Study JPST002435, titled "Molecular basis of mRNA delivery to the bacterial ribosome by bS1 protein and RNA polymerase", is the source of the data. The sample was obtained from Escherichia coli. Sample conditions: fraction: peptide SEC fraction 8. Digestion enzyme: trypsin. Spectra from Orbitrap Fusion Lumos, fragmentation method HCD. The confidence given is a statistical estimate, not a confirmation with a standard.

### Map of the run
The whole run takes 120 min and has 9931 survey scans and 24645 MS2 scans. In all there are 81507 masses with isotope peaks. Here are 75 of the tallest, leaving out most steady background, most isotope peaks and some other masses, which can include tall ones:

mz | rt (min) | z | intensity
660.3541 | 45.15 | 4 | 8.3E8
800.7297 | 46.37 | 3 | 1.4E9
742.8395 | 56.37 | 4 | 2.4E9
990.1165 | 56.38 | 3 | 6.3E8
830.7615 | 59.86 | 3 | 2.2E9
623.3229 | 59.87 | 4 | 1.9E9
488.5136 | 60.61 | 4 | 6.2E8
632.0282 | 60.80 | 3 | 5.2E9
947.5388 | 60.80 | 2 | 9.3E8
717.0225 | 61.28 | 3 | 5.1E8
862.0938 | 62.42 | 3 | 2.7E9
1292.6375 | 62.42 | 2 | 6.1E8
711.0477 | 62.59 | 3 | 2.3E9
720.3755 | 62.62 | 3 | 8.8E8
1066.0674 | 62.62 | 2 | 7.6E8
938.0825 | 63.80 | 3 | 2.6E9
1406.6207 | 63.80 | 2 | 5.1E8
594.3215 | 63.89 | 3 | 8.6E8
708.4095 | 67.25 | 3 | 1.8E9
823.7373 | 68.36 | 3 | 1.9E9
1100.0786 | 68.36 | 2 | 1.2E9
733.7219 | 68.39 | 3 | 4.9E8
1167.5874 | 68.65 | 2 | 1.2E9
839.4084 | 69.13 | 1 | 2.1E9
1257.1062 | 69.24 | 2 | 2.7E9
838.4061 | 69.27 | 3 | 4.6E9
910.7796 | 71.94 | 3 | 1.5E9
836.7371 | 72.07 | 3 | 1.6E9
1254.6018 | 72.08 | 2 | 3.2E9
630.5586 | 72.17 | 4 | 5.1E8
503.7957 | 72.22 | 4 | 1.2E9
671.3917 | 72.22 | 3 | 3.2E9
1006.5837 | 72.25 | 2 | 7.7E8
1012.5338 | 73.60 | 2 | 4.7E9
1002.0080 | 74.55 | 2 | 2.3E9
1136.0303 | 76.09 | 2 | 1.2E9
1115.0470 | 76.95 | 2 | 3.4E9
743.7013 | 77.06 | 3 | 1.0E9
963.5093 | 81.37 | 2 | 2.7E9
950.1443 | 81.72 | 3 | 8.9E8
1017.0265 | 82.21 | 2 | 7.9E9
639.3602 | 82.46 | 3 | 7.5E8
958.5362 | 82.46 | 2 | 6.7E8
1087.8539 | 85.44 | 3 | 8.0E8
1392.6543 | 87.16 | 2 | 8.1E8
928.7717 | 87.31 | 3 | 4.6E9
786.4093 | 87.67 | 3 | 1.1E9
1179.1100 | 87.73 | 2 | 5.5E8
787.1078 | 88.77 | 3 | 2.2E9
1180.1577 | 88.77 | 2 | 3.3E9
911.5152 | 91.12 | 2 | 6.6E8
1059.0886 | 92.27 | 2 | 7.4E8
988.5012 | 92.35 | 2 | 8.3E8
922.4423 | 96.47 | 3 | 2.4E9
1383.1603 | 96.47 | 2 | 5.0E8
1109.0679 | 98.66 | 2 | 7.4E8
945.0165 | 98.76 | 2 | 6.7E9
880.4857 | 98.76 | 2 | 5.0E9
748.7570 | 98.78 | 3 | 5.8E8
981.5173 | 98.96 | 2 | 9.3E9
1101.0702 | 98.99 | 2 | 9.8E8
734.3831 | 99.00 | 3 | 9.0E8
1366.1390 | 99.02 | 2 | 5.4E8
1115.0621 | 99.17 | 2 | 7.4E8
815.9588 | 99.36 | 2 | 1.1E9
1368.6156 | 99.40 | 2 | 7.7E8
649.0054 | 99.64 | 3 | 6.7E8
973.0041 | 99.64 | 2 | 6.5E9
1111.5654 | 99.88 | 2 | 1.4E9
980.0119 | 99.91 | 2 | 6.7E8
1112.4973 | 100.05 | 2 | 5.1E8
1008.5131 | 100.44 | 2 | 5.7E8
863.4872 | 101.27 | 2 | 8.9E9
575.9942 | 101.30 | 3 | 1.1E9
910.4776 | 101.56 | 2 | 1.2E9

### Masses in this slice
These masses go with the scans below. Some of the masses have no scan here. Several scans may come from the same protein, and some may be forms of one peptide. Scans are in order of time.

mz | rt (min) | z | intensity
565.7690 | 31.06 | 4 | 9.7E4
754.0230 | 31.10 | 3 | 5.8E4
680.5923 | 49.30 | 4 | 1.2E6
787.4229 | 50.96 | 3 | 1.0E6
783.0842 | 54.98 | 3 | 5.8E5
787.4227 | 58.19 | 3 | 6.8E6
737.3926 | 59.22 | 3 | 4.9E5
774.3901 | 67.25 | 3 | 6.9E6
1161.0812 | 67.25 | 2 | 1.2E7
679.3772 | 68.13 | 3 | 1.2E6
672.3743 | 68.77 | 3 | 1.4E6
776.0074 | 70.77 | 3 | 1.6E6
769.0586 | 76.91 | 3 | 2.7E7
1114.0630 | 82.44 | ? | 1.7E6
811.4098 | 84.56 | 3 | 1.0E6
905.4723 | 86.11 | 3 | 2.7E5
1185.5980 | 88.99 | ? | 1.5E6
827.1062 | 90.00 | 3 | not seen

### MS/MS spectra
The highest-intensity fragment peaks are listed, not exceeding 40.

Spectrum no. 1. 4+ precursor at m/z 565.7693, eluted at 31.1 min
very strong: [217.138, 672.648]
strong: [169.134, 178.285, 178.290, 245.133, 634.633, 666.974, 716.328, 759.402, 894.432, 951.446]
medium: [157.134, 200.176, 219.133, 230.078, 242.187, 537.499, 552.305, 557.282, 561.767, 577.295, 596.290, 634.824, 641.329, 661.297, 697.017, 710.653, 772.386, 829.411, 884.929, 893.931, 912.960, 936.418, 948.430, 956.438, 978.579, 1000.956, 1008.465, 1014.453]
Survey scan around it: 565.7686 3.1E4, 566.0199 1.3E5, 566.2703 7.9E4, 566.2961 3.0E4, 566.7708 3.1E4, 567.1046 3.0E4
What each peak is:
y4 552.305
y11++ 634.824
y13++ 772.386
y14++ 829.411
y15++ 893.931
y15+++ 596.290
y16++ 951.446
y16+++ 634.633
y17++ 1008.465
y17+++ 672.648
y18+++ 716.328
y18++++ 537.499
b2 245.133
b16++ 936.418
y15-H2O++ 884.929
a2 217.138
internal ND 230.078
y15++ 13C 894.432
Potential peptides:
1) IMNDENFQHGGTNIHYLEK (confidence 99%)
Source protein: Biotin carboxylase (accC, P24182)

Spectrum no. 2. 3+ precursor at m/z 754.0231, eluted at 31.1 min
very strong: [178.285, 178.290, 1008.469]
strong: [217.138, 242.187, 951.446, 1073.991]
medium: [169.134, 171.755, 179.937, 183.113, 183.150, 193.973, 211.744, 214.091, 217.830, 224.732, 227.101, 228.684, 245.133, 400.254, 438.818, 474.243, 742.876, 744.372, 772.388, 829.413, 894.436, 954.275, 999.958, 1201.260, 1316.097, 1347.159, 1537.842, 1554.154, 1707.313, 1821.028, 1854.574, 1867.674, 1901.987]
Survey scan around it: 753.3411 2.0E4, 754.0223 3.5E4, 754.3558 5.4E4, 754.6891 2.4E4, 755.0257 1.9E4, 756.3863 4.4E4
The same neutral mass as scan 1, at another charge and at about the same time. Recurring here: that scan's b2, y13++, y14++, y16++ and y17++.
What each peak is:
y13++ 772.388
y14++ 829.413
y16++ 951.446
y17++ 1008.469
y18++ 1073.991
b2 245.133
y17-NH3++ 999.958
a2 217.138
Potential peptides:
1) IMNDENFQHGGTNIHYLEK (confidence 90%)
Source protein: Biotin carboxylase (accC, P24182)

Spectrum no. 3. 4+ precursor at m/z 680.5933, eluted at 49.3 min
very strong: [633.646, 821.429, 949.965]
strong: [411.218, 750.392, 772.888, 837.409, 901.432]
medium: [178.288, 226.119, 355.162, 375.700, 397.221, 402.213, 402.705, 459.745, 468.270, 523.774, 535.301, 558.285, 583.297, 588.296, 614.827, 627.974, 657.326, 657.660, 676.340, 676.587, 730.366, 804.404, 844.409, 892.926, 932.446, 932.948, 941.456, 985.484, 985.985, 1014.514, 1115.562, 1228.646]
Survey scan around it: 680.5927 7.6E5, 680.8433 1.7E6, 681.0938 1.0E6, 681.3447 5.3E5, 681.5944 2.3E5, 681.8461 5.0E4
What each peak is:
y4 468.270
y5 583.297
y6 730.366
y7 844.409
y8 901.432
y9 1014.514
y10 1115.562
y10++ 558.285
y11 1228.646
y11++ 614.827
y14++ 772.888
y15++ 837.409
y17++ 949.965
y17+++ 633.646
y18++ 985.484
y18+++ 657.326
b5 535.301
b7 750.392
b7++ 375.700
b8 821.429
b8++ 411.218
b9++ 459.745
b10++ 523.774
b11++ 588.296
y16-NH3++ 892.926
y17-NH3++ 941.456
b8-NH3 804.404
b8-H2O++ 402.213
b8-NH3++ 402.705
precursor-NH3++++ 676.340
internal PQ 226.119
internal PQE 355.162
y18+++ 13C 657.660
precursor-NH3++++ 13C 676.587
y18++ 13C 985.985
Potential peptides:
1) GIHNLSQAPQEGC(cam)VLTIGNFDGVHR (confidence 99%)
Source protein: Bifunctional riboflavin kinase/FMN adenylyltransferase (ribF, P0AG42)

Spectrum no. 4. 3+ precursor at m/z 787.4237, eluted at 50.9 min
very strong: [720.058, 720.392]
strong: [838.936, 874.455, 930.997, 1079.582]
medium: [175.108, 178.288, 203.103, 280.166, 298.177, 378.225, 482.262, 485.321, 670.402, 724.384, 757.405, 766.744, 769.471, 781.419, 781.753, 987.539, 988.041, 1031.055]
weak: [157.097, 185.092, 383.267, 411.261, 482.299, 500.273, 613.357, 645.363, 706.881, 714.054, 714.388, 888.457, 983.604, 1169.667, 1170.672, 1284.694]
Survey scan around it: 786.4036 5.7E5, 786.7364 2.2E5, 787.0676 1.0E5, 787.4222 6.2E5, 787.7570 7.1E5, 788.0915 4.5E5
What each peak is:
y4 485.321
y6 670.402
y7 769.471
y9 983.604
y11 1169.667
y12 1284.694
y13++ 706.881
y14++ 757.405
y15++ 838.936
y16++ 874.455
y17++ 930.997
y18++ 987.539
y19++ 1031.055
y20++ 1079.582
y20+++ 720.058
b2 203.103
b5 500.273
b6 613.357
b2-H2O 185.092
b5-H2O 482.262
a2 175.108
precursor-H2O+++ 781.419
precursor-NH3+++ 781.753
internal VG 157.097
internal PSI-H2O 280.166
internal PSI 298.177
internal PSII 411.261
internal PSIIA 482.299
internal PSIIAY 645.363
y20+++ 13C 720.392
y18++ 13C 988.041
y11 13C 1170.672
Potential peptides:
1) TTPSIIAYTQDGETLVGQPAK(me)R (confidence 60%)
2) TTPSIIAYTQDGETLVGQPAKR(me) (confidence 25%)
3) none of these (confidence 15%)
The peaks do not settle the modification site.
Source protein: Chaperone protein DnaK (dnaK, P0A6Z0)

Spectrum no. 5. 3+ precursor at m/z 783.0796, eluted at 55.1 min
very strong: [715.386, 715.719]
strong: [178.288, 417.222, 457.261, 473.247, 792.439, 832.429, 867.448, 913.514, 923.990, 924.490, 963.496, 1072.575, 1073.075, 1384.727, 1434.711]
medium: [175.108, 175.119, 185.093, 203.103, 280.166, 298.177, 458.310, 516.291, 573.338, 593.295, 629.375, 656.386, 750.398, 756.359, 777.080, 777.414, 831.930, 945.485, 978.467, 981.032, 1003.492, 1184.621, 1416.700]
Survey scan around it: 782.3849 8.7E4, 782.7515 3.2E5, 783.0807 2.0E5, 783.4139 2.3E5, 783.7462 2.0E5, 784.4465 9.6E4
What each peak is:
y1 175.119
y6 656.386
y15++ 832.429
y17++ 924.490
y18++ 981.032
y20++ 1073.075
y20+++ 715.719
b2 203.103
b2-H2O 185.093
a2 175.108
precursor-H2O+++ 777.080
precursor-NH3+++ 777.414
internal PSI-H2O 280.166
internal PSI 298.177
Potential peptides:
1) TTPSIIAYTQ(deam)DGETLVGQPAKR (confidence 30%)
2) none of these (confidence 70%)
Source protein: Chaperone protein DnaK (dnaK, P0A6Z0), if the peptide is right

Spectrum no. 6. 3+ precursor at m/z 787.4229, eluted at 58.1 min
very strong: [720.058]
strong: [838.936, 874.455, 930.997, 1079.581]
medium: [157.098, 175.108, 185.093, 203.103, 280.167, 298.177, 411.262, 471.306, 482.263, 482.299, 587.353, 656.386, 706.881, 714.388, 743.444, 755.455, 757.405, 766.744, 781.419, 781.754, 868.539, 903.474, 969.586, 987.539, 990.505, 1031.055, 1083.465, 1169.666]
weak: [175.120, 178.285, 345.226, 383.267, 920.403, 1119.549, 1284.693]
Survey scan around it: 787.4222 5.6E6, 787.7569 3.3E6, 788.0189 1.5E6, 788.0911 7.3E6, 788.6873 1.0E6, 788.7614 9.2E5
What each peak is:
y1 175.120
y4 471.306
y6 656.386
y7 755.455
y8 868.539
y9 969.586
y11 1169.666
y12 1284.693
y13++ 706.881
y14++ 757.405
y15++ 838.936
y16++ 874.455
y17++ 930.997
y18++ 987.539
y19++ 1031.055
y20++ 1079.581
y20+++ 720.058
b2 203.103
b2-H2O 185.093
b5-H2O 482.263
a2 175.108
precursor-H2O+++ 781.419
precursor-NH3+++ 781.754
internal VG 157.098
internal PSI-H2O 280.167
internal PSI 298.177
internal PSII 411.262
internal PSIIA 482.299
Potential peptides:
1) TTPSIIAYTQDGE(me)TLVGQPAKR (confidence 85%)
2) none of these (confidence 15%)
Source protein: Chaperone protein DnaK (dnaK, P0A6Z0)

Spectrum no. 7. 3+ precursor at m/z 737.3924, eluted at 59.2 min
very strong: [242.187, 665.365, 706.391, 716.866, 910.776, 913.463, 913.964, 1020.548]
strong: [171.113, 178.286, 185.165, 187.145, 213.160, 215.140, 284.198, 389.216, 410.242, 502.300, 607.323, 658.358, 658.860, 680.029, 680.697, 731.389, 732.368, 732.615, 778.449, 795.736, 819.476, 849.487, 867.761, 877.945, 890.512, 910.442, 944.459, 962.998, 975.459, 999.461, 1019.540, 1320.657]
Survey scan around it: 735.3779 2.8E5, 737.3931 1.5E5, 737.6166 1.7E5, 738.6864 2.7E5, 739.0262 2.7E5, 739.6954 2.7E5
What each peak is:
y3 389.216
y4 502.300
y5 665.365
y6 778.449
y7 849.487
y9 1020.548
y12 1320.657
b5 607.323
b6 706.391
b7 819.476
b7++ 410.242
b8 890.512
b14++ 716.866
precursor-H2O+++ 731.389
internal VLA 284.198
Potential peptides:
1) HVEIQVLADGQGNAIYLAE(me)R (confidence 85%)
2) none of these (confidence 15%)
Source protein: Biotin carboxylase (accC, P24182)

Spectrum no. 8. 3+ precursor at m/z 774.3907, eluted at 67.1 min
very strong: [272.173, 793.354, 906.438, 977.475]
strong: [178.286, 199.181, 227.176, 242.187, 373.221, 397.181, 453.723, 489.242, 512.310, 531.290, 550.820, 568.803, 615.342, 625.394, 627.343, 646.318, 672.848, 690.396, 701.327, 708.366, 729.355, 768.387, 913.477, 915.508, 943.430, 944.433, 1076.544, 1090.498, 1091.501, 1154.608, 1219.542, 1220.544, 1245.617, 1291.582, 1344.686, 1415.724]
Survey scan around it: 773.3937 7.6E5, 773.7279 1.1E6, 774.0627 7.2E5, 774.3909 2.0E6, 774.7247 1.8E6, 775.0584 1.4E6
What each peak is:
y2 272.173
y3 373.221
y5 531.290
y6 646.318
y7 793.354
y7++ 397.181
y8 906.438
y8++ 453.723
y9 977.475
y9++ 489.242
y10 1076.544
b2 227.176
b5 512.310
b6 625.394
b12 1245.617
b13 1344.686
b14 1415.724
y7-CH4SO 729.355
y9-CH4SO 913.477
y11-NH3 1219.542
a2 199.181
precursor-H2O+++ 768.387
y11-NH3 13C 1220.544
Potential peptides:
1) IIGIDLGTTNSC(cam)VAIM(ox)DGTTPR (confidence 99%)
Source protein: Chaperone protein DnaK (dnaK, P0A6Z0)

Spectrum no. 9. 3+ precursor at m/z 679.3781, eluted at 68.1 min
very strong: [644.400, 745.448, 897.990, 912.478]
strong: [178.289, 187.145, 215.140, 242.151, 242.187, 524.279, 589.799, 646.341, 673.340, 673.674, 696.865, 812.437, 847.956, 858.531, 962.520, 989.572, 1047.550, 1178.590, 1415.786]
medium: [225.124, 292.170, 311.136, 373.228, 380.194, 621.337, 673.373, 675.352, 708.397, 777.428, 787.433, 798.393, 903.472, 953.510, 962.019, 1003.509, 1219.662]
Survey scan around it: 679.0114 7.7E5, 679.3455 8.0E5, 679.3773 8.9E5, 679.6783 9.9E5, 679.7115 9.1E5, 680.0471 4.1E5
What each peak is:
y3++ 187.145
y6 644.400
y7 745.448
y7++ 373.228
y8 858.531
y9 989.572
y11 1219.662
y13 1415.786
y13++ 708.397
y16++ 897.990
y17++ 962.019
b2 242.151
b5 621.337
b9 1047.550
b9++ 524.279
b10 1178.590
b10++ 589.799
b11++ 646.341
b12++ 696.865
y2-H2O 242.187
y17-NH3++ 953.510
b2-NH3 225.124
precursor-H2O+++ 673.373
internal IT 215.140
internal VE(me)H 380.194
y17++ 13C 962.520
Potential peptides:
1) IQVE(me)HPVTEMITGVDLIK (confidence 85%)
2) none of these (confidence 15%)
Source protein: Biotin carboxylase (accC, P24182)

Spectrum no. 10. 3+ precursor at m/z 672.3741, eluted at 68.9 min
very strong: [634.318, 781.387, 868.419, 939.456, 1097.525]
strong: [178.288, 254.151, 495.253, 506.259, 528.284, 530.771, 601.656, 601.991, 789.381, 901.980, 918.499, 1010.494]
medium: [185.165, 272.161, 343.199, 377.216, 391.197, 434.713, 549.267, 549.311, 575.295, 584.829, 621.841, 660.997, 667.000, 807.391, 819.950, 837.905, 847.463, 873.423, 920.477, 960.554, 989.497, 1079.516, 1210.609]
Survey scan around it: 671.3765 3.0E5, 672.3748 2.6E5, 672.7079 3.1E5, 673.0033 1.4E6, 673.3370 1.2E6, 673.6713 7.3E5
What each peak is:
y7 847.463
y8 918.499
y9++ 528.284
y16++ 901.980
y16+++ 601.656
b9 960.554
b10++ 549.311
b11++ 584.829
b15++ 819.950
a2 185.165
y16+++ 13C 601.991
Potential peptides:
1) VLSHDVPLVHAIVEEMVK (confidence 90%)
Source protein: Fructoselysine 6-phosphate deglycase (frlB, P0AC00)
Probable co-eluting peptide: ASLATESFISAASFQETTR, charge 3, m/z 673.00; its peaks: b3 272.161, b4 343.199, y3 377.216, y4 506.259, y5 634.318, y6 781.387, b8 807.391, y7 868.419, b9 920.477, y8 939.456, y9 1010.494, y10 1097.525, y11 1210.609

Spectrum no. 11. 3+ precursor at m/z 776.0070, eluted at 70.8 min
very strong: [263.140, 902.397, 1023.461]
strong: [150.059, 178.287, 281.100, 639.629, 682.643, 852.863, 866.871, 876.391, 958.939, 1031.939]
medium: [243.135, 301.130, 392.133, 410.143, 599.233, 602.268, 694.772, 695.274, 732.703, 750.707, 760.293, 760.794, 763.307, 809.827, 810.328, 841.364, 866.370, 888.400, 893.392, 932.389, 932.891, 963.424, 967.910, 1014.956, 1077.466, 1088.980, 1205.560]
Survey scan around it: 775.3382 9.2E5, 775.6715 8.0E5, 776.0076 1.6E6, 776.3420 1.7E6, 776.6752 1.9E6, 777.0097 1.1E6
What each peak is:
y1 150.059
y2 281.100
y3 410.143
b2 301.130
b6 763.307
b7 876.391
b8 963.424
b10 1077.466
b11 1205.560
b16++ 852.863
b17++ 902.397
b18++ 958.939
b19++ 1023.461
b20++ 1088.980
y3-H2O 392.133
b17-H2O++ 893.392
b19-NH3++ 1014.956
internal IE 243.135
internal PGDDDV 599.233
Potential peptides:
1) HYFDEALSGGKPGDDDVIEMM (confidence 99%)
Source protein: Esterase YpfH (ypfH, P76561)

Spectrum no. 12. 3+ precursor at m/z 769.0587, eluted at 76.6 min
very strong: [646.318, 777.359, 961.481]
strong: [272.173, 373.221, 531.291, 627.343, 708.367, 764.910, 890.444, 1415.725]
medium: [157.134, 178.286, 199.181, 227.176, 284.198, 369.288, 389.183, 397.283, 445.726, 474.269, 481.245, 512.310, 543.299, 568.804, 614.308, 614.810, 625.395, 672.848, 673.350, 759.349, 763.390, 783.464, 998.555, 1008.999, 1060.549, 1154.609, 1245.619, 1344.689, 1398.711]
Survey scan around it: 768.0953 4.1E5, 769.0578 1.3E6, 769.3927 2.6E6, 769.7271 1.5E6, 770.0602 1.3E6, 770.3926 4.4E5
Compared with scan 8, this peptide measures about 16.00 Da lighter. The peaks in common include that scan's b6, b12, b13, b14, y2, y3, y5 and y6. Moved by the same mass, divided by the ion's charge: scan 8's y7 to 777.359, y7++ to 389.183, y8 to 890.444, y8++ to 445.726, y9 to 961.481.
What each peak is:
y2 272.173
y3 373.221
y4 474.269
y5 531.291
y6 646.318
y7 777.359
y7++ 389.183
y8 890.444
y8++ 445.726
y9 961.481
y9++ 481.245
y10 1060.549
b2 227.176
b3 284.198
b4 397.283
b5 512.310
b6 625.395
b8 783.464
b10 998.555
b12 1245.619
b13 1344.689
b14 1415.725
y7-H2O 759.349
b14-NH3 1398.711
a2 199.181
a4 369.288
precursor-NH3+++ 763.390
Potential peptides:
1) IIGIDLGTTNSC(cam)VAIMDGTTPR (confidence 99%)
Source protein: Chaperone protein DnaK (dnaK, P0A6Z0)

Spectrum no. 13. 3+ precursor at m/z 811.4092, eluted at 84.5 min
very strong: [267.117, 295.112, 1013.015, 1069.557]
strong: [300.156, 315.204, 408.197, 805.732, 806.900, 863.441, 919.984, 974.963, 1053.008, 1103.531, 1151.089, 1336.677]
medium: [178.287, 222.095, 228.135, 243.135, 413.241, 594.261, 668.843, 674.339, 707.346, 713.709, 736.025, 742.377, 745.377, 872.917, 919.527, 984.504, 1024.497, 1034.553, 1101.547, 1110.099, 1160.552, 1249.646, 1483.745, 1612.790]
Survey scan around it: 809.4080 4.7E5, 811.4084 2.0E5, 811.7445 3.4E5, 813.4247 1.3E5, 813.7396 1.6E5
What each peak is:
y3 315.204
y8 919.527
y9 1034.553
y11 1249.646
y12 1336.677
y12++ 668.843
y13 1483.745
y13++ 742.377
y14 1612.790
y14++ 806.900
y15++ 863.441
y16++ 919.984
y17++ 984.504
y18++ 1013.015
y19++ 1069.557
y20++ 1151.089
b2 295.112
b3 408.197
b5 594.261
b6 707.346
a2 267.117
precursor-NH3+++ 805.732
internal EL 243.135
internal LGE 300.156
internal LGEL 413.241
Potential peptides:
1) MYLGELIEFSNTDDLFTKPAK (confidence 99%)
Source protein: Phosphate import ATP-binding protein PstB (pstB, P0AAH2)

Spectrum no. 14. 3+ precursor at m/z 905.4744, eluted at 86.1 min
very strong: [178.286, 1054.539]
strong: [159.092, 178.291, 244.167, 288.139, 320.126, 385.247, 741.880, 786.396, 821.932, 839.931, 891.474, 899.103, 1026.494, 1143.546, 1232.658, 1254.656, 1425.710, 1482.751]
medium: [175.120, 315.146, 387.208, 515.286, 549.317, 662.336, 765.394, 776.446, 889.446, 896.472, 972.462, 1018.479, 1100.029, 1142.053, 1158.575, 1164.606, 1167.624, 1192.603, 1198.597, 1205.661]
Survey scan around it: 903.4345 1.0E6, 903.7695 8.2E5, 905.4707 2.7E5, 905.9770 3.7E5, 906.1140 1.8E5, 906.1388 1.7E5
What each peak is:
y1 175.120
y5 549.317
y7 776.446
y8 891.474
y9 1054.539
y10 1167.624
y11 1254.656
y13 1482.751
y13++ 741.880
y20++ 1164.606
b3 288.139
b4 387.208
b6 662.336
b11 1232.658
b21++ 1192.603
b14-H2O++ 765.394
b15-H2O++ 821.932
Potential peptides:
1) VGMVFQKPTPFPMSIYDNIAFGVR (confidence 90%)
Source protein: Phosphate import ATP-binding protein PstB (pstB, P0AAH2)

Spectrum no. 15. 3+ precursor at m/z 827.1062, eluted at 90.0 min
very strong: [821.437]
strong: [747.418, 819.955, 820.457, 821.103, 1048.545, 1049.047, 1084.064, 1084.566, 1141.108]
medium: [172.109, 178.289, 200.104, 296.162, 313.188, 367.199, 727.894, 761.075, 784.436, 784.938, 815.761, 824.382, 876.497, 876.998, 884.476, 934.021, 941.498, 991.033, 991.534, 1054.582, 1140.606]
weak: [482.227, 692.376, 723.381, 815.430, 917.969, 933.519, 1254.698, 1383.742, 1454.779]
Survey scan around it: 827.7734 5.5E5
What each peak is:
y7 747.418
y8 884.476
y9 941.498
y10 1054.582
y12 1254.698
y13 1383.742
y13++ 692.376
y14 1454.779
y14++ 727.894
y15++ 784.436
y16++ 819.955
y17++ 876.497
y18++ 933.519
y19++ 991.033
y20++ 1048.545
y21++ 1084.064
y22++ 1140.606
b2 200.104
b3 313.188
b3-NH3 296.162
b4-NH3 367.199
b5-NH3 482.227
b8-NH3 824.382
a2 172.109
precursor-H2O+++ 821.103
precursor-NH3+++ 821.437
y15++ 13C 784.938
y16++ 13C 820.457
y17++ 13C 876.998
y18++ 13C 934.021
y19++ 13C 991.534
y20++ 13C 1049.047
y21++ 13C 1084.566
y22++ 13C 1141.108
Potential peptides:
1) QALADDNLALAESLLGHPFAISGR (confidence 99%)
Source protein: Bifunctional riboflavin kinase/FMN adenylyltransferase (ribF, P0AG42)

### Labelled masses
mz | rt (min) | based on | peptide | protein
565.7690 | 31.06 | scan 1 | IMNDENFQHGGTNIHYLEK | accC
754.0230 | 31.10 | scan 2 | IMNDENFQHGGTNIHYLEK | accC
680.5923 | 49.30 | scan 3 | GIHNLSQAPQEGC(cam)VLTIGNFDGVHR | ribF
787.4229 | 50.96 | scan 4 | TTPSIIAYTQDGETLVGQPAK(me)R (site uncertain) | dnaK
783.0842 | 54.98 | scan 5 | TTPSIIAYTQ(deam)DGETLVGQPAKR (only a guess) | dnaK, if the peptide is right
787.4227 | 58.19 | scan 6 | TTPSIIAYTQDGE(me)TLVGQPAKR | dnaK
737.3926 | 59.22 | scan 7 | HVEIQVLADGQGNAIYLAE(me)R | accC
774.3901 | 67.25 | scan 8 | IIGIDLGTTNSC(cam)VAIM(ox)DGTTPR | dnaK
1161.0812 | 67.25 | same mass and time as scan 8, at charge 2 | IIGIDLGTTNSC(cam)VAIM(ox)DGTTPR | dnaK
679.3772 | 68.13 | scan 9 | IQVE(me)HPVTEMITGVDLIK | accC
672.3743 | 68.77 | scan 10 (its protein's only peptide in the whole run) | VLSHDVPLVHAIVEEMVK | frlB (rests on one peptide)
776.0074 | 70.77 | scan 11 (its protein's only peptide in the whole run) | HYFDEALSGGKPGDDDVIEMM | ypfH (rests on one peptide)
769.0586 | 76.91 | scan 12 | IIGIDLGTTNSC(cam)VAIMDGTTPR | dnaK
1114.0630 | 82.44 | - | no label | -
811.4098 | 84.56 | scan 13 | MYLGELIEFSNTDDLFTKPAK | pstB
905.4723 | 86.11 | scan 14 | VGMVFQKPTPFPMSIYDNIAFGVR | pstB
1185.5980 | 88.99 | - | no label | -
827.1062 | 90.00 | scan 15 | QALADDNLALAESLLGHPFAISGR | ribF

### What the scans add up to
- Scans 1, 2, 7 and 9: 3 peptides of Biotin carboxylase (accC, P24182). These scans cover residues 209-228, 293-310 and 424-442 of its 449 residues.
- Scans 3 and 15: 2 peptides of Bifunctional riboflavin kinase/FMN adenylyltransferase (ribF, P0AG42). These scans cover residues 6-30 and 171-194 of its 313 residues.
- Scans 4, 6, 8 and 12: 2 peptides of Chaperone protein DnaK (dnaK, P0A6Z0). These scans cover residues 4-25 and 35-56 of its 638 residues. Scan 5 may belong here too.
- Scans 13 and 14: 2 peptides of Phosphate import ATP-binding protein PstB (pstB, P0AAH2). These scans cover residues 93-116 and 225-245 of its 257 residues.